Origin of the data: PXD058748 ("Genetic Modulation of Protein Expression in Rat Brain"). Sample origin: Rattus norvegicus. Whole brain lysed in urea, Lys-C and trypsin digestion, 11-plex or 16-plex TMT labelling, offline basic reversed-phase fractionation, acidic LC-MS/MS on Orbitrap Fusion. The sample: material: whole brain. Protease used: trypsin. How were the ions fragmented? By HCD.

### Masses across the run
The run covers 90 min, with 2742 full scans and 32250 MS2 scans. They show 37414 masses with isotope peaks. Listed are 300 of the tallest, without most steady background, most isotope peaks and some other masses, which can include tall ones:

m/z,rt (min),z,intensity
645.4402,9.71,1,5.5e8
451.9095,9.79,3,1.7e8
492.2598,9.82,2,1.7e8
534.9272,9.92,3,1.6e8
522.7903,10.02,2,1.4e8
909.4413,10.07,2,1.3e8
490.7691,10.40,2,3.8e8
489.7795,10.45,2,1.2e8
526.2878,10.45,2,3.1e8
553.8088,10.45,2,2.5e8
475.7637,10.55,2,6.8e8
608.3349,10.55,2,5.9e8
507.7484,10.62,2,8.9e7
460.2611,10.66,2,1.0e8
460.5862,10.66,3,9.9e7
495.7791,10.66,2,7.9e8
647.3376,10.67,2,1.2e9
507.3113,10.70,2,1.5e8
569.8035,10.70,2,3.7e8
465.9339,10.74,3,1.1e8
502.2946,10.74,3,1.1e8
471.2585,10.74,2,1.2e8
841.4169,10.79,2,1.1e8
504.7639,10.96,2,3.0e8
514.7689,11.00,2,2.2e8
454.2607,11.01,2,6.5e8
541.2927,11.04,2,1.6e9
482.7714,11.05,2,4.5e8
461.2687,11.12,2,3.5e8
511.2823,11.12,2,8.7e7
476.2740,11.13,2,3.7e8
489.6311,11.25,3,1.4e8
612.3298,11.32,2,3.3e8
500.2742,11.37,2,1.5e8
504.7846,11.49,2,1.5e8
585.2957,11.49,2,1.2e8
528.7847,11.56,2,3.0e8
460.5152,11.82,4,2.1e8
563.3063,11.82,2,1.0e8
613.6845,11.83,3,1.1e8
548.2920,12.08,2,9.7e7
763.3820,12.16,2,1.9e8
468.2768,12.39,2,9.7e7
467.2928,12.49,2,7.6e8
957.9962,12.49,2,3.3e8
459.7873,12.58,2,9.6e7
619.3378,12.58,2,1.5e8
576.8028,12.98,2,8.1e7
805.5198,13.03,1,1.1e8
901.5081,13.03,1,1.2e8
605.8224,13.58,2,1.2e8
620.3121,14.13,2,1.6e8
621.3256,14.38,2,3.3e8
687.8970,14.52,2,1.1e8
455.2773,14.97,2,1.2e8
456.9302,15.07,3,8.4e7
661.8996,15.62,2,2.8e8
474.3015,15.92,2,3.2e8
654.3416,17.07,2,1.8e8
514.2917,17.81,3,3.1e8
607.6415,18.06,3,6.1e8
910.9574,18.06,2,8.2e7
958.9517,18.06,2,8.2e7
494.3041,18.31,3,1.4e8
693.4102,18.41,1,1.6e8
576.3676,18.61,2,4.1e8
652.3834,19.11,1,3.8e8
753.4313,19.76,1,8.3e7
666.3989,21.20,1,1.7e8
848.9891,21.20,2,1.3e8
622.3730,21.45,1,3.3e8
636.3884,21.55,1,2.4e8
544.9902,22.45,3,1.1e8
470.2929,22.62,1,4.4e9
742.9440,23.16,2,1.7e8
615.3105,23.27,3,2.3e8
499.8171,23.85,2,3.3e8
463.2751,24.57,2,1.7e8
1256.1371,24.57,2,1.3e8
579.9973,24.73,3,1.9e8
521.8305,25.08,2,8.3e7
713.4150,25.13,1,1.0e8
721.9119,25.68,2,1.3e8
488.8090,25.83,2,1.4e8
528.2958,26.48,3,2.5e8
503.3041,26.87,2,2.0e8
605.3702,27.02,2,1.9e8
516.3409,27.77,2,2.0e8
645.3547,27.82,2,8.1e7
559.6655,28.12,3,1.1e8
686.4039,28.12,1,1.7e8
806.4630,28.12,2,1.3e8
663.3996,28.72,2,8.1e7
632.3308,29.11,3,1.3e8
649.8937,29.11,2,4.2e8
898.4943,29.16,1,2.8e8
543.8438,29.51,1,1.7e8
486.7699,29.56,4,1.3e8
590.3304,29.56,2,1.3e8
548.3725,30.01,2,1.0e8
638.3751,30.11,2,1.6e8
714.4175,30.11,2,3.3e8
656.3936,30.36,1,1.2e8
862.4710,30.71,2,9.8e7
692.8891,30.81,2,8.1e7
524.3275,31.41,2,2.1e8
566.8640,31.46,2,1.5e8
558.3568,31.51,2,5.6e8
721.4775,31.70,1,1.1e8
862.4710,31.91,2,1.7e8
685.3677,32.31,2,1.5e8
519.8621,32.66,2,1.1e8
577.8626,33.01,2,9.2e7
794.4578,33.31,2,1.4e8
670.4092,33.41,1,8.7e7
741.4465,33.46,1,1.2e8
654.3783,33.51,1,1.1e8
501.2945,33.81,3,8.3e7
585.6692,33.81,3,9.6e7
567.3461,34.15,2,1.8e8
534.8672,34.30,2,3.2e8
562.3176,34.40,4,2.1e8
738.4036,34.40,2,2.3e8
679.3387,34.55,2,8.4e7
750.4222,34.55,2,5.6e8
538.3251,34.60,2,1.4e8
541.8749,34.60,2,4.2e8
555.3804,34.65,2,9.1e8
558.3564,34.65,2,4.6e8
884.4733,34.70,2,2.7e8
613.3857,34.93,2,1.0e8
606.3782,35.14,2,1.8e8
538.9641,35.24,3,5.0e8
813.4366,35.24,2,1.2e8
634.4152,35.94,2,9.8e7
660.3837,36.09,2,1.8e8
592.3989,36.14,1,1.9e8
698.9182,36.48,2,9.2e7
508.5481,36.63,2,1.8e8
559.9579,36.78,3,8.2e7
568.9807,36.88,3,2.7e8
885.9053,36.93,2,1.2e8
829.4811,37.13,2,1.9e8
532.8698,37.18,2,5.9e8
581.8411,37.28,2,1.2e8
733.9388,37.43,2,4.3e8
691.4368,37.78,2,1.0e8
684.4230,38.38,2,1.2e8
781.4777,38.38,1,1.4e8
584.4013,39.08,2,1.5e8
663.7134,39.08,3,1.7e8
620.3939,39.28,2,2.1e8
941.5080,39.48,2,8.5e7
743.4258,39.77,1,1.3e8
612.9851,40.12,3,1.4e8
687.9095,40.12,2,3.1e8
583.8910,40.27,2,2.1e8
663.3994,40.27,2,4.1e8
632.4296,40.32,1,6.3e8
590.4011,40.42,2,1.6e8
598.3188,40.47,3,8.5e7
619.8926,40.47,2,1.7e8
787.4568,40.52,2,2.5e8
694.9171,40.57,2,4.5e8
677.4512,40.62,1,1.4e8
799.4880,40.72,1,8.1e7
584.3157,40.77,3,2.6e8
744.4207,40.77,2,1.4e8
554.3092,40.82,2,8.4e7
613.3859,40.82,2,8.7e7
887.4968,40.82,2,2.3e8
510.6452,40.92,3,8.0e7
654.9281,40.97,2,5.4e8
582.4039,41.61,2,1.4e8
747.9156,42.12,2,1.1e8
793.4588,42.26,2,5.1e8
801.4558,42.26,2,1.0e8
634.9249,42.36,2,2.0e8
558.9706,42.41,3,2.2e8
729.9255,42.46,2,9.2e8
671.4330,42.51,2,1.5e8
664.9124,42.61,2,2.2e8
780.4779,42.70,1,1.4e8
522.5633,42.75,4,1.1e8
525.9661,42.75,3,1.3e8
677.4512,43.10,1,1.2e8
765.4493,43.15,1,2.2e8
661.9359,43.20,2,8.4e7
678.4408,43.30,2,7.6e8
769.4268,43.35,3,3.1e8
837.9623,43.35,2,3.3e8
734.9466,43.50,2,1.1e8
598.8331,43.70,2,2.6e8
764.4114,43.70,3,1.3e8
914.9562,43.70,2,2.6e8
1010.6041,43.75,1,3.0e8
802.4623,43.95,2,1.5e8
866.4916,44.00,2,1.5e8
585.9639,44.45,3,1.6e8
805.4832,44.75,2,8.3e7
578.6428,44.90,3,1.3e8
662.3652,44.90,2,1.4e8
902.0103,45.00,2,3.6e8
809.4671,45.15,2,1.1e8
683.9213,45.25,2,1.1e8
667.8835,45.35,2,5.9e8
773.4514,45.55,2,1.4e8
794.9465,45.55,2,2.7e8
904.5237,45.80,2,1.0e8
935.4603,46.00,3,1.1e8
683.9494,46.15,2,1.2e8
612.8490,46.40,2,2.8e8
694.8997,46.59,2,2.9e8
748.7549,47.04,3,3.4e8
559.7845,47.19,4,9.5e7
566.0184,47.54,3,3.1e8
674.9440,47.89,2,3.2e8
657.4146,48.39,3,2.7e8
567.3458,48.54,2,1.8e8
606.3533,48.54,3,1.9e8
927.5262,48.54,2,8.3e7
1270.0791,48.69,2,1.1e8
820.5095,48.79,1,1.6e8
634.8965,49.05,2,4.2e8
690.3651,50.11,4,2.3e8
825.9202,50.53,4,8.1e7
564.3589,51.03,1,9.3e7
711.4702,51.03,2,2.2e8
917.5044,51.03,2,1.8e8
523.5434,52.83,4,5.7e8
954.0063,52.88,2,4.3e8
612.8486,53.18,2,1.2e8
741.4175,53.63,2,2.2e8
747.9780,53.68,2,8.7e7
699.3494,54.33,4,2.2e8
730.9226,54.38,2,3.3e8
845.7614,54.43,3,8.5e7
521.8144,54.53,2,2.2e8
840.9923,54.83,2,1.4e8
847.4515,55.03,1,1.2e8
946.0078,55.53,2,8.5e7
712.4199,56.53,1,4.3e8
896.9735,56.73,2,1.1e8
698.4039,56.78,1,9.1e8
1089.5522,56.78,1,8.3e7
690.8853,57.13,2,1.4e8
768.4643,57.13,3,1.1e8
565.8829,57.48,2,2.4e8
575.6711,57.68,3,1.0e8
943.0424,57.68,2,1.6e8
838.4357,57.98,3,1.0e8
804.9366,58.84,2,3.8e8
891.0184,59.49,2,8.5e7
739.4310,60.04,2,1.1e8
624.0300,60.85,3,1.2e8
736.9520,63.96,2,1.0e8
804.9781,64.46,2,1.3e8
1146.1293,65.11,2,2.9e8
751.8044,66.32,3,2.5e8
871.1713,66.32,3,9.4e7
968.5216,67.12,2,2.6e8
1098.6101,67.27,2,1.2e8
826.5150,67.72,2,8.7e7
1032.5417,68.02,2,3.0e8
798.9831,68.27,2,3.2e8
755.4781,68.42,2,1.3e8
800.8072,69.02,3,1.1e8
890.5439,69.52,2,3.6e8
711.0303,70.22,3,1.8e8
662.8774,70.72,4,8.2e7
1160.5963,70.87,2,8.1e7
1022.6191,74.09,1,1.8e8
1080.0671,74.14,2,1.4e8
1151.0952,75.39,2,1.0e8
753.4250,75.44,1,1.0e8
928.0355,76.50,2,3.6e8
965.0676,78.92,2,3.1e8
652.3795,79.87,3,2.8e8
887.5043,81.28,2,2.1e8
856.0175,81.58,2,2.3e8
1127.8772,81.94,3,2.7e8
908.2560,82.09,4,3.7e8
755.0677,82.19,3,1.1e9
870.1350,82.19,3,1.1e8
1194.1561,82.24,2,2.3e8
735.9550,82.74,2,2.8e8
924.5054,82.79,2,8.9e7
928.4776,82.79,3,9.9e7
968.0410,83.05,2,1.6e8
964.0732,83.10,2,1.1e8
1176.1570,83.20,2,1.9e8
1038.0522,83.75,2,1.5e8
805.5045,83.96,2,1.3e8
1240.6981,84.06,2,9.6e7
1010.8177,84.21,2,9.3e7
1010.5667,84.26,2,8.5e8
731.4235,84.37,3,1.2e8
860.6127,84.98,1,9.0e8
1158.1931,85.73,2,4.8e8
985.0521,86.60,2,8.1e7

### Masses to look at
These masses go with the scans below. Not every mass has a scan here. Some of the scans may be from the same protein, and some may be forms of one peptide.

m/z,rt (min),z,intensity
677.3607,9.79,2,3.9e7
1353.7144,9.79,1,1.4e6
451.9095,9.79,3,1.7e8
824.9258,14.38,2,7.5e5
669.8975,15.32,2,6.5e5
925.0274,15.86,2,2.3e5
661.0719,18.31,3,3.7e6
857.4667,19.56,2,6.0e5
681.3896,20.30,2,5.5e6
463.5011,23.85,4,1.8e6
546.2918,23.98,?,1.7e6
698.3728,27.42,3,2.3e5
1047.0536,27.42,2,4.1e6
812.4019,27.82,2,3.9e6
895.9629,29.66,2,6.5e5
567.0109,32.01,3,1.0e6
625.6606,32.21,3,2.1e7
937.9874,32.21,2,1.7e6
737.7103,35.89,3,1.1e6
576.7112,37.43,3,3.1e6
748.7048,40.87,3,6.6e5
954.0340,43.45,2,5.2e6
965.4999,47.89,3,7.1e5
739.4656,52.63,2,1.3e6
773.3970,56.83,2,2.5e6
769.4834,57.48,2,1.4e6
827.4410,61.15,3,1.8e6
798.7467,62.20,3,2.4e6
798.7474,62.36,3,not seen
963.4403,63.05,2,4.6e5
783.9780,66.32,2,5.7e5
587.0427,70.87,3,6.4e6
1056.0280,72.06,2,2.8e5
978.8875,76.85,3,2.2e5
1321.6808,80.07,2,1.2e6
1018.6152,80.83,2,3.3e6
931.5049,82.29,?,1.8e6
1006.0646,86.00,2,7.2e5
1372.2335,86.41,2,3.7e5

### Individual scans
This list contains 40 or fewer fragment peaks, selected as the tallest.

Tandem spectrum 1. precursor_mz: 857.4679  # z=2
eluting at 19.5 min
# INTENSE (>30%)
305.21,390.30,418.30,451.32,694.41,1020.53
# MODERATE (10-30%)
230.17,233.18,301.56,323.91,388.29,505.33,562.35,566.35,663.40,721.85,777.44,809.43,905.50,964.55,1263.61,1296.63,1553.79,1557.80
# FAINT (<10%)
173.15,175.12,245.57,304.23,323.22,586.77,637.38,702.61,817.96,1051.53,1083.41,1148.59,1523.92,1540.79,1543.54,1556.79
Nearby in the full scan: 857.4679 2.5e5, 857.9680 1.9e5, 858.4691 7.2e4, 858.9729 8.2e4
Labelled peaks:
intact tag: 305.21
a1: 390.30
b1: 418.30
y1: 451.32
b2: 505.33
b3: 562.35
y2: 566.35
y3: 637.38
b4: 663.40
y4: 694.41
b5: 777.44
y5: 809.43
b6: 905.50
b7: 1020.53
y7: 1051.53
b9: 1148.59
b10: 1263.61
y10: 1296.63
Putative peptide: (+304.21)-LSGTNQDGADK(+304.21)
P(correct): 99%
Not ruled out: none
Protein: DENN domain containing 4A (Dennd4a, D4A518)

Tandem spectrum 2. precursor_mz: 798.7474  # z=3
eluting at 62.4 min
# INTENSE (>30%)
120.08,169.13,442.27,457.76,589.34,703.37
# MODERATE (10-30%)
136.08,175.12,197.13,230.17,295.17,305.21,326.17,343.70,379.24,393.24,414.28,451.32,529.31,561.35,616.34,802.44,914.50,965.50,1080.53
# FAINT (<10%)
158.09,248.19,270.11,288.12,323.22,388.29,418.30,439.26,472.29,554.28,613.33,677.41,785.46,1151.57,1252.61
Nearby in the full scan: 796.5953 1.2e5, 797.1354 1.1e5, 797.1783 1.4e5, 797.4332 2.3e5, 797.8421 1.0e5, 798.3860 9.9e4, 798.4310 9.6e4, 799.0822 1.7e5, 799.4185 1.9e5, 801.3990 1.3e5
Labelled peaks:
imm. F: 120.08
imm. Y: 136.08
y1-NH3: 158.09
internal PV-CO: 169.13
y1: 175.12
internal PV: 197.13
internal DTA-H2O: 270.11
internal DTA: 288.12
b2 2+: 295.17
intact tag: 305.21
internal PVE: 326.17
b3 2+: 343.70
b4 2+: 393.24
a1: 414.28
internal PVEI: 439.26
b1: 442.27
b5 2+: 457.76
y4: 472.29
y5: 529.31
internal PVEID: 554.28
a2: 561.35
b2: 589.34
b8-H2O 2+: 613.33
y6: 616.34
y7: 703.37
b4: 785.46
y8: 802.44
b5: 914.50
y9: 965.50
y10: 1080.53
y11: 1151.57
y12: 1252.61
Putative peptide: (+304.21)-HFPVEIDTADYVSSGPSIR
P(correct): 99%
Not ruled out: none
Protein: Mitochondrial ribosomal protein S35 (Mrps35, A0ABK0LF84)

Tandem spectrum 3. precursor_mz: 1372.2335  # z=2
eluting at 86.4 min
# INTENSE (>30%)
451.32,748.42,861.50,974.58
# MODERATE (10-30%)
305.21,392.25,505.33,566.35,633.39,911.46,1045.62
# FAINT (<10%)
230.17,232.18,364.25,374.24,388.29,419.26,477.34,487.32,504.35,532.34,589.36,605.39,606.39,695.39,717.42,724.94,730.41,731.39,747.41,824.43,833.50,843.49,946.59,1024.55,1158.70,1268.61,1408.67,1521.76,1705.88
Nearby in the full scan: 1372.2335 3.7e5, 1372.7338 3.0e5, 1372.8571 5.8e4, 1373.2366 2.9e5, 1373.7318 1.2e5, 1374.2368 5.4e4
Labelled peaks:
intact tag: 305.21
a1: 364.25
b1: 392.25
y1: 451.32
a2: 477.34
b2-H2O: 487.32
b2: 505.33
y2: 566.35
a3: 605.39
b3: 633.39
y3: 695.39
b4-H2O: 730.41
b4-NH3: 731.39
b4: 748.42
y4: 824.43
a5: 833.50
b5-H2O: 843.49
b5: 861.50
y5: 911.46
a6: 946.59
b6: 974.58
y6: 1024.55
b7: 1045.62
b8: 1158.70
y8: 1268.61
y10-CH4SO: 1408.67
y11-CH4SO: 1521.76
y13-CH4SO: 1705.88
Putative peptide: (+304.21)-SLQDIIAILGM(+15.99)DELSEEDK(+304.21)
P(correct): 99%
Not ruled out: none
Protein: ATP synthase F(1) complex catalytic subunit beta, mitochondrial (Atp5f1b, P10719)

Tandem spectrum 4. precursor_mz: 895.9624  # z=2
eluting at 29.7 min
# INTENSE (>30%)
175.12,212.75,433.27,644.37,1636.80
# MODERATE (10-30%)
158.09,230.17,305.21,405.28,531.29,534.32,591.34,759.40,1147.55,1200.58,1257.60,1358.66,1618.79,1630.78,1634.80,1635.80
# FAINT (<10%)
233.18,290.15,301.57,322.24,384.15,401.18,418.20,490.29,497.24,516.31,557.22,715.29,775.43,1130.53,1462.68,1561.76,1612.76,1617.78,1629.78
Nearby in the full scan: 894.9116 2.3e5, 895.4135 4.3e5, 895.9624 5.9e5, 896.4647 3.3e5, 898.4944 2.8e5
Labelled peaks:
y1-NH3: 158.09
y1: 175.12
y2: 290.15
intact tag: 305.21
y3-NH3: 401.18
a1: 405.28
y3: 418.20
b1: 433.27
b2-H2O: 516.31
y4: 531.29
b2: 534.32
internal PSQED: 557.22
b3: 591.34
y5: 644.37
y6: 759.40
b5: 775.43
b8-NH3: 1130.53
b8: 1147.55
y10: 1200.58
y11: 1257.60
y12: 1358.66
Putative peptide: (+304.21)-QTGPSQEDILQDR
P(correct): 99%
Not ruled out: none
Protein: 5-azacytidine-induced protein 2 (Azi2, Q4KMA0)

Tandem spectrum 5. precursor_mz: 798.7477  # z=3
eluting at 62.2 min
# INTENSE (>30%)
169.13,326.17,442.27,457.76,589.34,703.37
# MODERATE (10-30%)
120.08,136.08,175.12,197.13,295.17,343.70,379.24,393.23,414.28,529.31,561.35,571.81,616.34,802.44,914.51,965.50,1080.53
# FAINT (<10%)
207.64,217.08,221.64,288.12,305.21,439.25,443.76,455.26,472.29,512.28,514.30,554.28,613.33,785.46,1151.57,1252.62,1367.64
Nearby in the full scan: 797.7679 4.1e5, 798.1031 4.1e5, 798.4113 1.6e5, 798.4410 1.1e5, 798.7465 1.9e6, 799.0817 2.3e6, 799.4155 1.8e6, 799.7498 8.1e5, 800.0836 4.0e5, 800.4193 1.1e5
The same precursor as scan 2 and at about the same time. Recurring here: that scan's y5, y6, y7, y8, y9, y10, y11 and y12.
Labelled peaks:
imm. F: 120.08
imm. Y: 136.08
internal PV-CO: 169.13
y1: 175.12
internal PV: 197.13
internal DT: 217.08
b1 2+: 221.64
internal DTA: 288.12
b2 2+: 295.17
intact tag: 305.21
internal PVE: 326.17
b3 2+: 343.70
b4 2+: 393.23
a1: 414.28
internal PVEI: 439.25
b1: 442.27
y4-NH3: 455.26
b5 2+: 457.76
y4: 472.29
y5-NH3: 512.28
b6 2+: 514.30
y5: 529.31
internal PVEID: 554.28
a2: 561.35
b7 2+: 571.81
b2: 589.34
b8-H2O 2+: 613.33
y6: 616.34
y7: 703.37
b4: 785.46
y8: 802.44
b5: 914.51
y9: 965.50
y10: 1080.53
y11: 1151.57
y12: 1252.62
y13: 1367.64
Putative peptide: (+304.21)-HFPVEIDTADYVSSGPSIR
P(correct): 99%
Not ruled out: none
Protein: Mitochondrial ribosomal protein S35 (Mrps35, A0ABK0LF84)

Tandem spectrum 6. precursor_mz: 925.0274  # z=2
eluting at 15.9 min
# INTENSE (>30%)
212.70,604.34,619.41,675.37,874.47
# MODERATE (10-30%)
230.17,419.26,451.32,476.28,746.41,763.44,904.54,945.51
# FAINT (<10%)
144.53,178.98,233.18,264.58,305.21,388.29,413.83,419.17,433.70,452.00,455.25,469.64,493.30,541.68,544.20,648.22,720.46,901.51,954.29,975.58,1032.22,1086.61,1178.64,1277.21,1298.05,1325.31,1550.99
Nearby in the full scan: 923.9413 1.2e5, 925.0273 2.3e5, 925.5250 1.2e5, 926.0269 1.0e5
Labelled peaks:
intact tag: 305.21
b1: 419.26
y1: 451.32
b2: 476.28
b3: 604.34
y3: 619.41
b4: 675.37
y4: 720.46
b5: 746.41
b6: 874.47
y6: 904.54
b7: 945.51
y7: 975.58
y8-NH3: 1086.61
Putative peptide: (+304.21)-NGQAAQAPSTPAK(+304.21)
P(correct): 99%
Not ruled out: none
Protein: Serine/threonine-protein kinase BRSK2 (Brsk2, D3ZML2)

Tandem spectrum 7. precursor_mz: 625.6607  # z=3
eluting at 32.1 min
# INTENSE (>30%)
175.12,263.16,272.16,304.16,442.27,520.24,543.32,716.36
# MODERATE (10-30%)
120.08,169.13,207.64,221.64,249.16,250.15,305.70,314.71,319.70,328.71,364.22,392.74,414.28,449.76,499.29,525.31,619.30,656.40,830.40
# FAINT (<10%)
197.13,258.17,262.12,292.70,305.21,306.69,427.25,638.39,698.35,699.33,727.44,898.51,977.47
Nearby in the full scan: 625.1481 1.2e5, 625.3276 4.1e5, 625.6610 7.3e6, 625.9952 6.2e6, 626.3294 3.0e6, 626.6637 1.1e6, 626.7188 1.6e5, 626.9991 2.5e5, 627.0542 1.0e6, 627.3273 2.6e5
Labelled peaks:
imm. F: 120.08
internal PV-CO: 169.13
y1: 175.12
internal PV: 197.13
b1 2+: 221.64
internal NF: 262.12
b2-H2O 2+: 263.16
b2 2+: 272.16
y2: 304.16
intact tag: 305.21
b3-H2O 2+: 319.70
b3 2+: 328.71
b4 2+: 364.22
b5 2+: 392.74
a1: 414.28
b1: 442.27
b6 2+: 449.76
y4: 520.24
b2-H2O: 525.31
b2: 543.32
y5: 619.30
b3-H2O: 638.39
b3: 656.40
y6-H2O: 698.35
y6-NH3: 699.33
y6: 716.36
b4: 727.44
y7: 830.40
b6: 898.51
y8: 977.47
Putative peptide: (+304.21)-HTLAGNFNPVSEER
P(correct): 99%
Not ruled out: none
Protein: Cation-dependent mannose-6-phosphate receptor (M6pr, Q6AY20)

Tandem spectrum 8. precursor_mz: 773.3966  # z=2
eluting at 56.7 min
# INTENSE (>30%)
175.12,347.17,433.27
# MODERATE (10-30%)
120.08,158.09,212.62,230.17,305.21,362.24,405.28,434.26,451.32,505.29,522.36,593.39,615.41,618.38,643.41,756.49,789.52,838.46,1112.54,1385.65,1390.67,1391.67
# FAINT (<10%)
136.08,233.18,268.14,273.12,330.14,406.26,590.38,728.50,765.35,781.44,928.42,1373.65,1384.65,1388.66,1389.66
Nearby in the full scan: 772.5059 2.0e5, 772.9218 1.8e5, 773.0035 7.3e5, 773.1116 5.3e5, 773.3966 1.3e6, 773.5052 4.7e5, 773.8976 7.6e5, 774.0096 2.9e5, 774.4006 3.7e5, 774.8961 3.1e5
Labelled peaks:
imm. F: 120.08
imm. Y: 136.08
y1-NH3: 158.09
y1: 175.12
y2-NH3: 273.12
intact tag: 305.21
y3-NH3: 330.14
y3: 347.17
a1: 406.26
b1: 434.26
b2: 505.29
a3: 590.38
b3: 618.38
y7: 765.35
b4: 781.44
b5: 838.46
y8: 928.42
y10: 1112.54
Putative peptide: (+304.21)-EALYGVFDGDR
P(correct): 99%
Not ruled out: none
Protein: PH domain leucine-rich repeat protein phosphatase 1 (Phlpp1, Q9WTR8)

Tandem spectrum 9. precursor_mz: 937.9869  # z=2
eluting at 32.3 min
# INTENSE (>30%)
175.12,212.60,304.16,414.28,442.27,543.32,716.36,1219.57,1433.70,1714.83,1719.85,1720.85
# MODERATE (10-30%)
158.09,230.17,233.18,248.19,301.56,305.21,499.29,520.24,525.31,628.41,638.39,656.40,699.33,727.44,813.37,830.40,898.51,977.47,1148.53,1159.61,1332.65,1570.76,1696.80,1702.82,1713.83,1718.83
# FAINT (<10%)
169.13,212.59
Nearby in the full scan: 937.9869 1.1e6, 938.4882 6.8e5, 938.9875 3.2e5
Same neutral mass as scan 7, in a different charge state and at about the same time. Shared peaks include that scan's b4, b6, y1, y2, y4, y6, y7 and y8.
Labelled peaks:
y1-NH3: 158.09
y1: 175.12
y2: 304.16
intact tag: 305.21
a1: 414.28
b1: 442.27
y4: 520.24
b2-H2O: 525.31
b2: 543.32
a3: 628.41
b3-H2O: 638.39
b3: 656.40
y6-NH3: 699.33
y6: 716.36
b4: 727.44
y7-NH3: 813.37
y7: 830.40
b6: 898.51
y8: 977.47
y10: 1148.53
b8: 1159.61
y11: 1219.57
y12: 1332.65
y13: 1433.70
Putative peptide: (+304.21)-HTLAGNFNPVSEER
P(correct): 99%
Not ruled out: none
Protein: Cation-dependent mannose-6-phosphate receptor (M6pr, Q6AY20)

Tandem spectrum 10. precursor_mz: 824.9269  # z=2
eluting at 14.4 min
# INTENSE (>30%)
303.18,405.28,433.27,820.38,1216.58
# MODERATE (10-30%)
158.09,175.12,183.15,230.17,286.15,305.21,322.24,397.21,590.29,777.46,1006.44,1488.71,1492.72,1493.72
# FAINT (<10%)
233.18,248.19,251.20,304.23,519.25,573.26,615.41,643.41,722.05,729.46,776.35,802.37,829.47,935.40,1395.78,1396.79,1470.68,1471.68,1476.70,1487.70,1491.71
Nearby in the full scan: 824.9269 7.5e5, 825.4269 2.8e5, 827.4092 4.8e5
Labelled peaks:
y1-NH3: 158.09
y1: 175.12
y2-NH3: 286.15
y2: 303.18
intact tag: 305.21
internal PIAD: 397.21
a1: 405.28
b1: 433.27
y4: 519.25
y5-NH3: 573.26
y5: 590.29
a3: 615.41
b3: 643.41
y7-H2O: 802.37
y7: 820.38
b5: 829.47
y8: 935.40
y9: 1006.44
y11: 1216.58
Putative peptide: (+304.21)-QPIADTEASEQR
P(correct): 99%
Not ruled out: none
Protein: Nucleoporin NUP188 (Nup188, F1LRC6)

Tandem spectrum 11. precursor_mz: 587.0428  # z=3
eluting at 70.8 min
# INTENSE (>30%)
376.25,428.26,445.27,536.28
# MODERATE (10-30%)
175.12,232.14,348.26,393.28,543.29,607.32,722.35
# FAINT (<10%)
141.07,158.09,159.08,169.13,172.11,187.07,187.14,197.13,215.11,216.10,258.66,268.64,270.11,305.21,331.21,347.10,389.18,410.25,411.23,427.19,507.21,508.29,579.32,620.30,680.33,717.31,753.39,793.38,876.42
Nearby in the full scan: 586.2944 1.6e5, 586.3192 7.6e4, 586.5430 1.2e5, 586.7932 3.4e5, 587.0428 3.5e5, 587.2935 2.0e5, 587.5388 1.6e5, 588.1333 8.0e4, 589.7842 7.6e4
Labelled peaks:
y1-NH3: 158.09
y1: 175.12
intact tag: 305.21
a1: 348.26
b1: 376.25
a2: 508.29
b2: 536.28
a3: 579.32
b3: 607.32
Putative peptide: (+304.21)-AC(+57.02)AK(+304.21)K(+304.21)LR
P(correct): 45%
Not ruled out: none
Protein: Armadillo repeat containing, X-linked 4 (Armcx4, A0A8I5ZMH4), if the peptide is right

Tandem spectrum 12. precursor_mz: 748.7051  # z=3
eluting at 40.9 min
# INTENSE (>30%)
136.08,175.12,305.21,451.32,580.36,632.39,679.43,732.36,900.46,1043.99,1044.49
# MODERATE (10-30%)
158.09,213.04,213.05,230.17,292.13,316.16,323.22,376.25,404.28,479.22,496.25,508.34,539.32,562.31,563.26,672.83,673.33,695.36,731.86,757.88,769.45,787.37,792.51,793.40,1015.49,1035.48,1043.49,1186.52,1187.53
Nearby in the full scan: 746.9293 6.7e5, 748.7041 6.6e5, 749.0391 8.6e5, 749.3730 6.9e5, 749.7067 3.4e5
Labelled peaks:
imm. Y: 136.08
y1-NH3: 158.09
y1: 175.12
internal YQ: 292.13
intact tag: 305.21
y3-NH3: 316.16
b1: 376.25
y4-NH3: 479.22
y4: 496.25
b2: 539.32
internal YQDR: 563.26
b8 2+: 672.83
b8 2+ isotope: 673.33
y12 2+: 731.86
y12 2+ isotope: 732.36
b10 2+: 757.88
y7: 787.37
b11 2+: 793.40
y8: 900.46
y9: 1015.49
Putative peptide: (+304.21)-AYQDRYQDLGAYYSAR
P(correct): 99%
Not ruled out: none
Protein: NADH dehydrogenase [ubiquinone] 1 beta subcomplex subunit 10 (Ndufb10, A6HCX0)

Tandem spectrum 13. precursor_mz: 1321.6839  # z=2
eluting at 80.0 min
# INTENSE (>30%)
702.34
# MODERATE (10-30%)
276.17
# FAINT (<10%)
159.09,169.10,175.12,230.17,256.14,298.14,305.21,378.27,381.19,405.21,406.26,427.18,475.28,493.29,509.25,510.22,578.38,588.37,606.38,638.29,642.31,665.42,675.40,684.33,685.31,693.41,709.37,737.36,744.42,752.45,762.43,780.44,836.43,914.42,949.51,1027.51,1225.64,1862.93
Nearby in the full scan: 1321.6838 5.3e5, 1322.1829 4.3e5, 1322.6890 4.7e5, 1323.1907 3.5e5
Labelled peaks:
imm. W: 159.09
internal PA: 169.10
y1: 175.12
y2: 276.17
internal PAE: 298.14
intact tag: 305.21
a1: 378.27
internal PPW: 381.19
y3: 405.21
b1: 406.26
internal PAEE: 427.18
b2-H2O: 475.28
b2: 493.29
internal PPWQ: 509.25
internal PDPAE: 510.22
a3: 578.38
b3-H2O: 588.37
b3: 606.38
internal PPWQE: 638.29
a4: 665.42
b4-H2O: 675.40
y6-H2O: 684.33
y6-NH3: 685.31
b4: 693.41
y6: 702.34
internal PPWQEV: 737.36
a5: 752.45
b5-H2O: 762.43
b5: 780.44
y8: 914.42
y9: 1027.51
y11: 1225.64
y16: 1862.93
Putative peptide: (+304.21)-TSLSSPPWQEVVLPDPAEETR
P(correct): 99%
Not ruled out: none
Protein: Large ribosomal subunit protein bL21m (Mrpl21, A0A8I5ZYV7)

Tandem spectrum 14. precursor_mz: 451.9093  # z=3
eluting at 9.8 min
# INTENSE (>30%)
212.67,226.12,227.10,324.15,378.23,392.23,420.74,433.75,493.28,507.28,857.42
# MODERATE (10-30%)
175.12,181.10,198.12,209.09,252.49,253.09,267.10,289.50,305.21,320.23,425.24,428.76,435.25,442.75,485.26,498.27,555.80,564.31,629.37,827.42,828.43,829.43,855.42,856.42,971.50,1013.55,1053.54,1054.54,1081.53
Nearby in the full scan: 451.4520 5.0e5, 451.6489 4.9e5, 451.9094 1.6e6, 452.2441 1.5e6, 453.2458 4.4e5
Labelled peaks:
y2-H2O: 226.12
y2-NH3: 227.10
intact tag: 305.21
y3-NH3: 324.15
b4 2+: 392.23
b5-H2O 2+: 433.75
b5 2+: 442.75
b6-H2O 2+: 498.27
b6 2+: 507.28
b7 2+: 555.80
b3-NH3: 629.37
b6: 1013.55
Putative peptide: (+304.21)-RQGHTEPQP
P(correct): 95%
Not ruled out: none
Protein: Cytosolic acyl coenzyme A thioester hydrolase (Acot7, Q64559)

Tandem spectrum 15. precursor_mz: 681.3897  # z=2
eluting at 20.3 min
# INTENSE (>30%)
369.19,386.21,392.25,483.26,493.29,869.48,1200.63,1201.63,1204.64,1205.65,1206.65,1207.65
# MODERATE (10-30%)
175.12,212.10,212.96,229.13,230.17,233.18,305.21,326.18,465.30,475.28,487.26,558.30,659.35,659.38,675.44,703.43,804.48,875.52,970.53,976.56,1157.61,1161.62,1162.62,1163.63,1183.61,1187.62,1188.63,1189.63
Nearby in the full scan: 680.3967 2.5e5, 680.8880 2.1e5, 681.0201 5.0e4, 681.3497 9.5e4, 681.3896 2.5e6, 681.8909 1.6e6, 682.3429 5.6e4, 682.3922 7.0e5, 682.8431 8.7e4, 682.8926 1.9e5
Labelled peaks:
y1: 175.12
internal PGG: 212.10
intact tag: 305.21
y4-NH3: 369.19
y4: 386.21
b1: 392.25
a2: 465.30
b2-H2O: 475.28
y5: 487.26
b2: 493.29
y6: 558.30
y7: 659.35
a4: 675.44
b4: 703.43
b5: 804.48
y9: 869.48
b6: 875.52
y10: 970.53
b7: 976.56
Putative peptide: (+304.21)-STPLTATPGGR
P(correct): 99%
Not ruled out: none
Protein: Vesicle transport through interaction with t-SNAREs homolog 1B (Vti1b, P58200)

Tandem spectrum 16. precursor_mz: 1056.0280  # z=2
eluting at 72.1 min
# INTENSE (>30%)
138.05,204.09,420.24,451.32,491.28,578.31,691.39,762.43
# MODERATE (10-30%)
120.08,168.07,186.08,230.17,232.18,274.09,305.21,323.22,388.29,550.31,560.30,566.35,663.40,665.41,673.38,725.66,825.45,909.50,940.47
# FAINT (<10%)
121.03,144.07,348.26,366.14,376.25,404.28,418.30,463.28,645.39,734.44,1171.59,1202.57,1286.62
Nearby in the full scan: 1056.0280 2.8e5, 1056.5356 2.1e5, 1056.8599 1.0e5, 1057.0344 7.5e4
Labelled peaks:
imm. F: 120.08
intact tag: 305.21
b1: 420.24
y1: 451.32
a2: 463.28
b2: 491.28
a3: 550.31
b3-H2O: 560.30
y2: 566.35
b3: 578.31
a4: 663.40
y3: 665.41
b4-H2O: 673.38
b4: 691.39
a5: 734.44
b5: 762.43
y4: 825.45
b6: 909.50
y5: 940.47
b8: 1171.59
y7: 1202.57
b9: 1286.62
Putative peptide: (+304.21)-DASLAFFDDC(+57.02)VDK(+304.21)
P(correct): 90%
Not ruled out: none
Protein: DENN domain containing 4A (Dennd4a, D4A518)

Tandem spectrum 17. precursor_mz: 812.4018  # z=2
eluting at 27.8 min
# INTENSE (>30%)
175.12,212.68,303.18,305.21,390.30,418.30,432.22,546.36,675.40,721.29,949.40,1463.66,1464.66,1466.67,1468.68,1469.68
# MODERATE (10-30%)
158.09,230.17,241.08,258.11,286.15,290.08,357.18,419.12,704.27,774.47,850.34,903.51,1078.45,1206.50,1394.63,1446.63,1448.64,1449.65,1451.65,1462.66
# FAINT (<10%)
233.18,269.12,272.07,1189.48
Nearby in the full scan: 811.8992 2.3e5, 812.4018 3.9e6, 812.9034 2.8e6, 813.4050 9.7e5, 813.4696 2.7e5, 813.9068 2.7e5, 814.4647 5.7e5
Labelled peaks:
y1-NH3: 158.09
y1: 175.12
internal QE: 258.11
internal EC(+57.02)-H2O: 272.07
y2-NH3: 286.15
internal EC(+57.02): 290.08
y2: 303.18
intact tag: 305.21
internal QEV: 357.18
a1: 390.30
b1: 418.30
internal EC(+57.02)E: 419.12
y3: 432.22
b2: 546.36
b3: 675.40
y5-NH3: 704.27
y5: 721.29
b4: 774.47
y6: 850.34
b5: 903.51
y7: 949.40
y8: 1078.45
y9-NH3: 1189.48
y9: 1206.50
Putative peptide: (+304.21)-LQEVEC(+57.02)EEQR
P(correct): 99%
Not ruled out: none
Protein: Sorting nexin-1 (Snx1, Q99N27)

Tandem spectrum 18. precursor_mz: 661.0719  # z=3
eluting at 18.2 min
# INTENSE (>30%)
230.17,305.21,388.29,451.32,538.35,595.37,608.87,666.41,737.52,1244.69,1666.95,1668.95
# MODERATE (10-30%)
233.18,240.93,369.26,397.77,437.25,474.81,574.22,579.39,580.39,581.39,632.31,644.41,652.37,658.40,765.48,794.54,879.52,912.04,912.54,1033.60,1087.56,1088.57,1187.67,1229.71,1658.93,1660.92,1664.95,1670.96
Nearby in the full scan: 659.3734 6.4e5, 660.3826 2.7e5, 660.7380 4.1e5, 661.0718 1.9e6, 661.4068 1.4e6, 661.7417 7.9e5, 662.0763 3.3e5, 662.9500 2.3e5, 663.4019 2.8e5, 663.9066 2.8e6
Labelled peaks:
intact tag: 305.21
b1 2+: 369.26
b2 2+: 397.77
y1: 451.32
b4 2+: 474.81
y2: 538.35
y3: 595.37
b8 2+: 608.87
b9 2+: 658.40
y4: 666.41
b1: 737.52
y5: 765.48
b2: 794.54
y7: 879.52
y9: 1033.60
y11: 1187.67
y12: 1244.69
Putative peptide: (+304.21)-K(+304.21)GPGPGGGVAGSK(+304.21)
P(correct): 99%
Not ruled out: none
Protein: ArfGAP with FG repeats 2 (Agfg2, A0A8I6GAX8)

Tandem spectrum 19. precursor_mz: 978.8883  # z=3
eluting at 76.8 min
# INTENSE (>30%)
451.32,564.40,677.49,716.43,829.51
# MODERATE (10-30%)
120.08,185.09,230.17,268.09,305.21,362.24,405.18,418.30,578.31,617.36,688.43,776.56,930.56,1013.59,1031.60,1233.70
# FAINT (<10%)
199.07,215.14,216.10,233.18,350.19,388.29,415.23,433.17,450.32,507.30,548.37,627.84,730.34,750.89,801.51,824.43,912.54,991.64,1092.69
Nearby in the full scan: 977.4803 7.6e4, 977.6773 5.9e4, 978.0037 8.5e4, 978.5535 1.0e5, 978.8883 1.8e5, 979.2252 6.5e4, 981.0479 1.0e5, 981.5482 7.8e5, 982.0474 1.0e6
Labelled peaks:
imm. F: 120.08
internal IT: 215.14
internal SQ: 216.10
intact tag: 305.21
b1: 362.24
y1: 451.32
y2: 564.40
b4: 617.36
y3: 677.49
a5: 688.43
b5: 716.43
y4: 776.56
a6: 801.51
b6: 829.51
b7-H2O: 912.54
b7: 930.56
y6: 991.64
b8-H2O: 1013.59
b8: 1031.60
y7: 1092.69
Putative peptide: (+304.21)-GPTGVITTTM(+15.99)TDSFLTSQVLLK(+304.21)
P(correct): 90%
Not ruled out: none
Protein: NADPH:adrenodoxin oxidoreductase, mitochondrial (Fdxr, P56522)

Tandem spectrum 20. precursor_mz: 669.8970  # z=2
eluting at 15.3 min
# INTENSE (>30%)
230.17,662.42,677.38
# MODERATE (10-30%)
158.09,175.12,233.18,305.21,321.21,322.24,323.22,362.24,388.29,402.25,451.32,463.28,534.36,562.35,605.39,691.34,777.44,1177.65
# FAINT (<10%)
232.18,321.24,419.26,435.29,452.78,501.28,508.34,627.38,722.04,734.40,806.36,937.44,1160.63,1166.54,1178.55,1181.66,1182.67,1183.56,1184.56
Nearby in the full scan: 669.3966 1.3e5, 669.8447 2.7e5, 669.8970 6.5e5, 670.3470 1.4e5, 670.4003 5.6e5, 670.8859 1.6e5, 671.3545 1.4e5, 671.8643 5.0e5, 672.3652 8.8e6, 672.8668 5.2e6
Labelled peaks:
intact tag: 305.21
b1: 362.24
a2: 435.29
y1: 451.32
b2: 463.28
y2: 508.34
a3: 534.36
b3: 562.35
y3: 605.39
y4: 662.42
b4: 677.38
b5: 734.40
y5: 777.44
Putative peptide: (+304.21)-GTVDGPGK(+304.21)
P(correct): 99%
Not ruled out: none
Protein: Double-stranded RNA-specific adenosine deaminase (Adar, P55266)
Probable second peptide in the scan: (+304.21)-LDDSSDQVR/2 at m/z 669.84, with y1 175.12, y3 402.25, y6 691.34, y7 806.36, b6 937.44

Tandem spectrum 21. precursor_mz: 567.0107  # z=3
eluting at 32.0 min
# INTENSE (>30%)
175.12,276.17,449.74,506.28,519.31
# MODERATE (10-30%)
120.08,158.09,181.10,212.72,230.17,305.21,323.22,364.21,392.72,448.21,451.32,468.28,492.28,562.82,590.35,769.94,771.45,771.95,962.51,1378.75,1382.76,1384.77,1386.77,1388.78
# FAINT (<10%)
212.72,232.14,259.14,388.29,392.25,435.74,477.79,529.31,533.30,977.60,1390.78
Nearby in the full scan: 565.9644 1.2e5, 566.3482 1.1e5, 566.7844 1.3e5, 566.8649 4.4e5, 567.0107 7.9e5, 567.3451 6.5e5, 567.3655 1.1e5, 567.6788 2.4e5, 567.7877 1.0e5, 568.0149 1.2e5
Labelled peaks:
y1-NH3: 158.09
y1: 175.12
y2: 232.14
intact tag: 305.21
b3 2+: 477.79
y5: 533.30
y9: 962.51
Putative peptide: (+304.21)-K(+304.21)GC(+57.02)VITISGR
P(correct): 90%
Not ruled out: none
Protein: Cytosolic acyl coenzyme A thioester hydrolase (Acot7, Q64559)

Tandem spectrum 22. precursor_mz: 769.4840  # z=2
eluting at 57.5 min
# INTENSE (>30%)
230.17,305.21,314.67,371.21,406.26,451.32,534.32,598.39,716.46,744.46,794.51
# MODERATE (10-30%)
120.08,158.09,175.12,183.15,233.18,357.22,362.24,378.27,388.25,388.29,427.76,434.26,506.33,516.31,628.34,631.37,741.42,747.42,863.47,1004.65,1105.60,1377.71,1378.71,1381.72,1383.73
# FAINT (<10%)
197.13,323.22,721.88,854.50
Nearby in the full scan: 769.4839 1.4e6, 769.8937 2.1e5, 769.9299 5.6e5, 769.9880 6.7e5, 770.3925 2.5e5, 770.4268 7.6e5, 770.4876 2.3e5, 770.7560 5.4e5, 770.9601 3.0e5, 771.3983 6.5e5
Labelled peaks:
imm. F: 120.08
internal PV: 197.13
intact tag: 305.21
a1: 378.27
b1: 406.26
y1: 451.32
a2: 506.33
b2-H2O: 516.31
b2: 534.32
y2: 598.39
b3: 631.37
a4: 716.46
b4: 744.46
y4: 794.51
y6: 1004.65
Putative peptide: (+304.21)-TQPIPVFK(+304.21)
P(correct): 99%
Not ruled out: none
Protein: Round spermatid basic protein 1 (Rsbn1, D4A1U7)

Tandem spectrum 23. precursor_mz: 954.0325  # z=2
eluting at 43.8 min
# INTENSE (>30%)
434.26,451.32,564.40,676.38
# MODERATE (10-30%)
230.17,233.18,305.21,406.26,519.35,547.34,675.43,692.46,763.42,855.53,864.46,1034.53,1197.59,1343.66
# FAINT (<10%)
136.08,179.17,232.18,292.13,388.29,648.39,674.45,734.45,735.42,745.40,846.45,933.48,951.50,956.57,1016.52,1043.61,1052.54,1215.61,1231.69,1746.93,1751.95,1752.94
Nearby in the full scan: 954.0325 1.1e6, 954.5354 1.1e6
Labelled peaks:
imm. Y: 136.08
internal YQ: 292.13
intact tag: 305.21
a1: 406.26
b1: 434.26
y1: 451.32
a2: 519.35
b2: 547.34
y2: 564.40
a3: 648.39
y3-H2O: 674.45
y3-NH3: 675.43
b3: 676.38
y3: 692.46
a4: 735.42
b4-H2O: 745.40
b4: 763.42
b5-H2O: 846.45
y4: 855.53
b5: 864.46
b6-H2O: 933.48
b6: 951.50
y5: 956.57
b7-H2O: 1034.53
y6: 1043.61
b7: 1052.54
b8-H2O: 1197.59
b8: 1215.61
y8: 1231.69
b9: 1343.66
Putative peptide: (+304.21)-EIESTSTYQLK(+304.21)
P(correct): 99%
Not ruled out: none
Protein: Nitric oxide synthase 1 (Nos1, P29476)

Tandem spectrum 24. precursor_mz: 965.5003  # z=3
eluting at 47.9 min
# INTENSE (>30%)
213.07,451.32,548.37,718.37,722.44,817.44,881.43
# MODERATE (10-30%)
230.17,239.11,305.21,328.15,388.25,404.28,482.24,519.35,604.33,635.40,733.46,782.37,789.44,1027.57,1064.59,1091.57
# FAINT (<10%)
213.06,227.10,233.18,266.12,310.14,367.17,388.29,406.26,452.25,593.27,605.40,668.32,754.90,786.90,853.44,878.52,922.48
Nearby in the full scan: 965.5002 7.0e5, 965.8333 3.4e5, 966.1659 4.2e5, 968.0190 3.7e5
Labelled peaks:
intact tag: 305.21
internal PET-H2O: 310.14
internal PET: 328.15
internal THQ: 367.17
y1: 451.32
b1: 452.25
y2: 548.37
internal PETHQ: 593.27
b3-CH4SO: 604.33
y3: 635.40
b3: 668.32
b4-CH4SO: 718.37
y4: 722.44
b4: 782.37
b5-CH4SO: 817.44
a5: 853.44
y6: 878.52
b5: 881.43
b7-CH4SO: 1027.57
y8: 1064.59
b7: 1091.57
Putative peptide: (+304.21)-M(+15.99)SENVPLPETHQFGEGVSSPK(+304.21)
P(correct): 99%
Not ruled out: none
Protein: Neurosecretory protein VGF (Vgf, P20156)

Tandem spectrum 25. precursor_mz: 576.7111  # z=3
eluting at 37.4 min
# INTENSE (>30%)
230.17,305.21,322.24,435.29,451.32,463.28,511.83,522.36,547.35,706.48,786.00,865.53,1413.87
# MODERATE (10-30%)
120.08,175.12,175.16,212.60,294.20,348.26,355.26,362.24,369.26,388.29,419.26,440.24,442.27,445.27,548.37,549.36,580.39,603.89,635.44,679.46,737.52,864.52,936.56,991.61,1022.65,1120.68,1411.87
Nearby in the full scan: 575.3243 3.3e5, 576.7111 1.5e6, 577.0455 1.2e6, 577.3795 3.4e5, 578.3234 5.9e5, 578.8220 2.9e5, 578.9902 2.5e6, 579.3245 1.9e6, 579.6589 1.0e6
Labelled peaks:
intact tag: 305.21
b1 2+: 369.26
y1: 451.32
b4 2+: 511.83
y2: 522.36
b5 2+: 547.35
b6 2+: 603.89
y3: 635.44
y4: 706.48
b1: 737.52
y7: 991.61
b4: 1022.65
Putative peptide: (+304.21)-K(+304.21)VADALAK(+304.21)
P(correct): 99%
Not ruled out: none
Protein: Hemoglobin subunit alpha-1/2 (Hba1, P01946) (or a close relative)

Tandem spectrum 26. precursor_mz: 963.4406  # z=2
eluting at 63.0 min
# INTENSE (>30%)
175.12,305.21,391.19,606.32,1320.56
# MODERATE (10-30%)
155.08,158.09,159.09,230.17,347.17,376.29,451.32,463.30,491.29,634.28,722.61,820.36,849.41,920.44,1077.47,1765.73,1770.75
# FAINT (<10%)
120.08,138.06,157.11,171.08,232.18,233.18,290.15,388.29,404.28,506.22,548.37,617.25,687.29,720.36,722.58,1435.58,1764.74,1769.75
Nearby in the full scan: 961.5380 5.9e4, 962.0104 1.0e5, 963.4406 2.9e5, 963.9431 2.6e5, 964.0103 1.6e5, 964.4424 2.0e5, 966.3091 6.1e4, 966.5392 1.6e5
Labelled peaks:
y1-H2O: 157.11
y1-NH3: 158.09
imm. W: 159.09
y1: 175.12
y2: 290.15
intact tag: 305.21
y3: 391.19
a1: 463.30
b1: 491.29
y4: 506.22
b2: 606.32
y6-NH3: 617.25
y6: 634.28
b4: 720.36
y7: 820.36
b5: 849.41
b6: 920.44
y9: 1077.47
y12: 1320.56
y13: 1435.58
Putative peptide: (+304.21)-WDGGEAWWGADTDR
P(correct): 99%
Not ruled out: none
Protein: ADP-ribosylation factor like GTPase 10 (Arl10, A0A8I6AS90)

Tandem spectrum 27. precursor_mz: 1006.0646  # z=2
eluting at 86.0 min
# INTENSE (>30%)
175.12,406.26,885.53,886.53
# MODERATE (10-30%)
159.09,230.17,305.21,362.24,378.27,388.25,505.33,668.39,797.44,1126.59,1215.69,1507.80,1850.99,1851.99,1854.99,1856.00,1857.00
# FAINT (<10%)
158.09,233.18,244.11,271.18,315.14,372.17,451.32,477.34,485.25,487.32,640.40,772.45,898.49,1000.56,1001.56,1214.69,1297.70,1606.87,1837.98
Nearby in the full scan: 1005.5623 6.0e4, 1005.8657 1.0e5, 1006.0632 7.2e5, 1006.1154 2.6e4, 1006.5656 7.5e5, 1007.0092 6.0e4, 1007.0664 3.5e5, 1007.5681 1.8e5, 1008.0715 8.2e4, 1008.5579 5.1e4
Labelled peaks:
y1-NH3: 158.09
imm. W: 159.09
y1: 175.12
internal GW: 244.11
y2-NH3: 271.18
intact tag: 305.21
internal WQ: 315.14
internal GWQ: 372.17
a1: 378.27
b1: 406.26
a2: 477.34
internal IGWQ: 485.25
b2-H2O: 487.32
b2: 505.33
a3: 640.40
b3: 668.39
y6: 772.45
b4: 797.44
y7: 885.53
y7 isotope: 886.53
b5: 898.49
y8: 1000.56
b7: 1126.59
y10: 1214.69
Putative peptide: (+304.21)-TVYETLDIGWQLLR
P(correct): 99%
Not ruled out: none
Protein: V-type proton ATPase subunit B, brain isoform (Atp6v1b2, P62815)

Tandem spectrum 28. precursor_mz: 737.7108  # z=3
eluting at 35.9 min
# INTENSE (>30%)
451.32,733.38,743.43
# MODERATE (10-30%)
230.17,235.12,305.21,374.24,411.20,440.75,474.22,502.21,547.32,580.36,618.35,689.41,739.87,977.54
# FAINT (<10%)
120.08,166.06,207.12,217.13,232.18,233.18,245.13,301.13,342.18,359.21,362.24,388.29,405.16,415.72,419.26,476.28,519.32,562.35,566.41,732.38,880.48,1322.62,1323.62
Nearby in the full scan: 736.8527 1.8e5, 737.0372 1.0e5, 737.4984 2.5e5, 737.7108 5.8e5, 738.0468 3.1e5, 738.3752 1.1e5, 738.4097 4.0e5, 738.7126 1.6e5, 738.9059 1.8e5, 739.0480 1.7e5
Labelled peaks:
imm. F: 120.08
internal PH-CO: 207.12
internal PF-CO: 217.13
internal PH: 235.12
internal PF: 245.13
internal HY: 301.13
intact tag: 305.21
internal PPF: 342.18
b1: 362.24
internal PFC(+57.02): 405.16
b2: 419.26
y4 2+: 440.75
y1: 451.32
b3: 476.28
internal PPFC(+57.02): 502.21
a4: 519.32
b4: 547.32
y2-H2O: 562.35
y2: 580.36
b5: 618.35
b6: 733.38
y9 2+: 739.87
y3: 743.43
y4: 880.48
y5: 977.54
Putative peptide: (+304.21)-GGGAADPPFC(+57.02)PHYEK(+304.21)
P(correct): 99%
Not ruled out: none
Protein: Ephrin B3 (Efnb3, A0ABK0LLF6)

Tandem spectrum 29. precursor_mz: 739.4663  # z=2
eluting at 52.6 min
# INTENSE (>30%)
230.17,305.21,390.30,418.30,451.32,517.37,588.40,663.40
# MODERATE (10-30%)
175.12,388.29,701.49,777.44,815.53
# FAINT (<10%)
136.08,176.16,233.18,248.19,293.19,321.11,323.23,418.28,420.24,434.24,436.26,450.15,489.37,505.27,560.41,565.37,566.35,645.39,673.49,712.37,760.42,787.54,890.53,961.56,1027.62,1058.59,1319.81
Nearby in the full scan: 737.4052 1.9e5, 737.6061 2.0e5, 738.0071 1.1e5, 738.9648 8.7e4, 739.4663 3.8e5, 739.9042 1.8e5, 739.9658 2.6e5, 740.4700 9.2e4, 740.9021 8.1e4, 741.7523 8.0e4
Labelled peaks:
intact tag: 305.21
a1: 390.30
b1: 418.30
y1: 451.32
a2: 489.37
b2: 517.37
a3: 560.41
y2: 566.35
b3: 588.40
y3-H2O: 645.39
y3: 663.40
a4: 673.49
b4: 701.49
y4-NH3: 760.42
y4: 777.44
b5: 815.53
y5: 890.53
y6: 961.56
b7: 1027.62
Putative peptide: (+304.21)-LVALNPDK(+304.21)
P(correct): 99%
Not ruled out: none
Protein: Corticosteroid-binding globulin (Serpina6, P31211)

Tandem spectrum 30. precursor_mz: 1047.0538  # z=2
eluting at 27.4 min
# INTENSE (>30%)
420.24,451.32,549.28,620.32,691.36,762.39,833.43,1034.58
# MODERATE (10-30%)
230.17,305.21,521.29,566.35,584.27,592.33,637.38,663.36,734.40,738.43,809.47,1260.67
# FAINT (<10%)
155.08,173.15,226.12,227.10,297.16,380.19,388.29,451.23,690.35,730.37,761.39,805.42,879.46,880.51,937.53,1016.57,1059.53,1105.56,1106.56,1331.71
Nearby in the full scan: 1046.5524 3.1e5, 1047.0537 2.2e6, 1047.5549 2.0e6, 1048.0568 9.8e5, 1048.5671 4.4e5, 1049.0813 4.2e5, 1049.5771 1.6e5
Labelled peaks:
internal PG: 155.08
internal PGA: 226.12
internal PE: 227.10
internal PGAA: 297.16
intact tag: 305.21
b1: 420.24
y1: 451.32
a2: 521.29
b2: 549.28
y2: 566.35
a3: 592.33
b3: 620.32
y3: 637.38
a4: 663.36
b4: 691.36
a5: 734.40
y4: 738.43
b5: 762.39
y5: 809.47
b6: 833.43
y6: 880.51
y7: 937.53
y8-H2O: 1016.57
y8: 1034.58
b8: 1059.53
y10: 1260.67
y11: 1331.71
Putative peptide: (+304.21)-DEAAAAPEPGAATADK(+304.21)
P(correct): 99%
Not ruled out: none
Protein: Myristoylated alanine-rich C-kinase substrate (Marcks, P30009)

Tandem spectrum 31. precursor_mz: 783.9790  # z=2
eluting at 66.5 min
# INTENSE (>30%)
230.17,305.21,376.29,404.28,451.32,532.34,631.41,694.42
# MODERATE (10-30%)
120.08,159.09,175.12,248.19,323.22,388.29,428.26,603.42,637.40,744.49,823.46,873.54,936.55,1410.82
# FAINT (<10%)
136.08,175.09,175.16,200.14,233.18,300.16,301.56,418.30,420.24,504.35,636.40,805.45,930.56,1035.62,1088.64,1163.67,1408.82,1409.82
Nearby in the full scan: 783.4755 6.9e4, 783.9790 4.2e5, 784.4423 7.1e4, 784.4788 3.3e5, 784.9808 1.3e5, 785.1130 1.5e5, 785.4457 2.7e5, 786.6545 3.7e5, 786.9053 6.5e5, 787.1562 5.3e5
Labelled peaks:
imm. W: 159.09
internal LEG: 300.16
intact tag: 305.21
a1: 376.29
b1: 404.28
y1: 451.32
a2: 504.35
b2: 532.34
a3: 603.42
b3: 631.41
y2: 637.40
y3: 694.42
b4: 744.49
y4-H2O: 805.45
y4: 823.46
b5: 873.54
b6: 930.56
y5: 936.55
y6: 1035.62
y7: 1163.67
Putative peptide: (+304.21)-VQVLEGWK(+304.21)
P(correct): 99%
Not ruled out: none
Protein: NAD(P)H dehydrogenase [quinone] 1 (Nqo1, P05982)

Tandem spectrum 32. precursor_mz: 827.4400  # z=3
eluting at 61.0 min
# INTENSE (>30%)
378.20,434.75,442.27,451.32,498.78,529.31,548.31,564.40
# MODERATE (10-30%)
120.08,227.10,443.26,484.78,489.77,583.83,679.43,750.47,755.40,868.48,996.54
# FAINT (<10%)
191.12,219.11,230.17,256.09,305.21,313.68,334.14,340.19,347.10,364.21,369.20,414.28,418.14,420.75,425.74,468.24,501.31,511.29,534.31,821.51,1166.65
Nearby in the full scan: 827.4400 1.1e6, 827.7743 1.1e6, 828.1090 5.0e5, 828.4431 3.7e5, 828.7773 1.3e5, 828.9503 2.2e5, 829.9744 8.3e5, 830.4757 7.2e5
Labelled peaks:
imm. F: 120.08
internal AF-CO: 191.12
internal AF: 219.11
internal PE: 227.10
intact tag: 305.21
b3 2+: 313.68
internal FAD: 334.14
internal PEL: 340.19
internal ADC(+57.02): 347.10
b4-H2O 2+: 369.20
b4 2+: 378.20
a1: 414.28
internal ADC(+57.02)A: 418.14
b5-H2O 2+: 425.74
b5 2+: 434.75
b1: 442.27
y1: 451.32
internal PELQ: 468.24
b6-H2O 2+: 489.77
b6 2+: 498.78
a2: 501.31
b2-H2O: 511.29
b2: 529.31
b7 2+: 548.31
y2: 564.40
b8 2+: 583.83
y3: 679.43
y4: 750.47
b4: 755.40
y5: 821.51
b5: 868.48
b6: 996.54
b8: 1166.65
Putative peptide: (+304.21)-HSPELQVAFADC(+57.02)AADIK(+304.21)
P(correct): 99%
Not ruled out: none
Protein: Small ribosomal subunit protein mS39 (Ptcd3, A0A8I6ANU2)

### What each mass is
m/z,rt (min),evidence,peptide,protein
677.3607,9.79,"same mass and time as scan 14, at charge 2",(+304.21)-RQGHTEPQP,Acot7
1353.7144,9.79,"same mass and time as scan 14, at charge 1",(+304.21)-RQGHTEPQP,Acot7
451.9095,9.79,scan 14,(+304.21)-RQGHTEPQP,Acot7
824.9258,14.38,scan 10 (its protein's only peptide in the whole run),(+304.21)-QPIADTEASEQR,Nup188 (rests on one peptide)
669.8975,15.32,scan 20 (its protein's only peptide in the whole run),(+304.21)-GTVDGPGK(+304.21),Adar (rests on one peptide)
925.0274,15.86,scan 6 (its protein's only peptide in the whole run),(+304.21)-NGQAAQAPSTPAK(+304.21),Brsk2 (rests on one peptide)
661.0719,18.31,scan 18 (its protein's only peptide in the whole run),(+304.21)-K(+304.21)GPGPGGGVAGSK(+304.21),Agfg2 (rests on one peptide)
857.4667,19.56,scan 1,(+304.21)-LSGTNQDGADK(+304.21),Dennd4a
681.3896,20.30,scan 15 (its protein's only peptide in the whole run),(+304.21)-STPLTATPGGR,Vti1b (rests on one peptide)
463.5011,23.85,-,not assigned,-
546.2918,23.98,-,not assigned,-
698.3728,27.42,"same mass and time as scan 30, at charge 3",(+304.21)-DEAAAAPEPGAATADK(+304.21),Marcks
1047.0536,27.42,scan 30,(+304.21)-DEAAAAPEPGAATADK(+304.21),Marcks
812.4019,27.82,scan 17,(+304.21)-LQEVEC(+57.02)EEQR,Snx1
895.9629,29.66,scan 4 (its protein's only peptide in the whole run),(+304.21)-QTGPSQEDILQDR,Azi2 (rests on one peptide)
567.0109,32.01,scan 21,(+304.21)-K(+304.21)GC(+57.02)VITISGR,Acot7
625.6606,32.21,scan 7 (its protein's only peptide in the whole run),(+304.21)-HTLAGNFNPVSEER,M6pr (rests on one peptide)
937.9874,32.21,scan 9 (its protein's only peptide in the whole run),(+304.21)-HTLAGNFNPVSEER,M6pr (rests on one peptide)
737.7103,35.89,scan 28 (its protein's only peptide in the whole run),(+304.21)-GGGAADPPFC(+57.02)PHYEK(+304.21),Efnb3 (rests on one peptide)
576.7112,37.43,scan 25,(+304.21)-K(+304.21)VADALAK(+304.21),Hba1 (or a close relative)
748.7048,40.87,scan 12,(+304.21)-AYQDRYQDLGAYYSAR,Ndufb10
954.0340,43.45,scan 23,(+304.21)-EIESTSTYQLK(+304.21),Nos1
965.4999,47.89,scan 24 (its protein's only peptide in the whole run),(+304.21)-M(+15.99)SENVPLPETHQFGEGVSSPK(+304.21),Vgf (rests on one peptide)
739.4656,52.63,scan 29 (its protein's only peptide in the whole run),(+304.21)-LVALNPDK(+304.21),Serpina6 (rests on one peptide)
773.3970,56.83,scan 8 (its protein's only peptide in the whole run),(+304.21)-EALYGVFDGDR,Phlpp1 (rests on one peptide)
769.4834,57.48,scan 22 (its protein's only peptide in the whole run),(+304.21)-TQPIPVFK(+304.21),Rsbn1 (rests on one peptide)
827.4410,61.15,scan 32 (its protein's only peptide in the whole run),(+304.21)-HSPELQVAFADC(+57.02)AADIK(+304.21),Ptcd3 (rests on one peptide)
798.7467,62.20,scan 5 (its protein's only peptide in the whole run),(+304.21)-HFPVEIDTADYVSSGPSIR,Mrps35 (rests on one peptide)
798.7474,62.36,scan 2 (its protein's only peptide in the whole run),(+304.21)-HFPVEIDTADYVSSGPSIR,Mrps35 (rests on one peptide)
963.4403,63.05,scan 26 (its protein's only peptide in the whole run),(+304.21)-WDGGEAWWGADTDR,Arl10 (rests on one peptide)
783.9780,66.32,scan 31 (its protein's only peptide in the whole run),(+304.21)-VQVLEGWK(+304.21),Nqo1 (rests on one peptide)
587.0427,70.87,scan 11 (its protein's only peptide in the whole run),(+304.21)-AC(+57.02)AK(+304.21)K(+304.21)LR (only a guess),"Armcx4, if the peptide is right (rests on one peptide)"
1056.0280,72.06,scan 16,(+304.21)-DASLAFFDDC(+57.02)VDK(+304.21),Dennd4a
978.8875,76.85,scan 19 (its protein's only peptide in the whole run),(+304.21)-GPTGVITTTM(+15.99)TDSFLTSQVLLK(+304.21),Fdxr (rests on one peptide)
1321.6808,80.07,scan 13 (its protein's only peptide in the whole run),(+304.21)-TSLSSPPWQEVVLPDPAEETR,Mrpl21 (rests on one peptide)
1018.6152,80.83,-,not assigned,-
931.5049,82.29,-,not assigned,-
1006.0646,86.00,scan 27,(+304.21)-TVYETLDIGWQLLR,Atp6v1b2
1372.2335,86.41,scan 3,(+304.21)-SLQDIIAILGM(+15.99)DELSEEDK(+304.21),Atp5f1b

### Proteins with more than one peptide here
- Scans 1 and 16: 2 peptides of DENN domain containing 4A (Dennd4a, D4A518). These scans cover residues 640-652 and 968-978 of its 1873 residues.
- Scans 14 and 21: 2 peptides of Cytosolic acyl coenzyme A thioester hydrolase (Acot7, Q64559). These scans cover residues 287-296 and 373-381 of its 381 residues.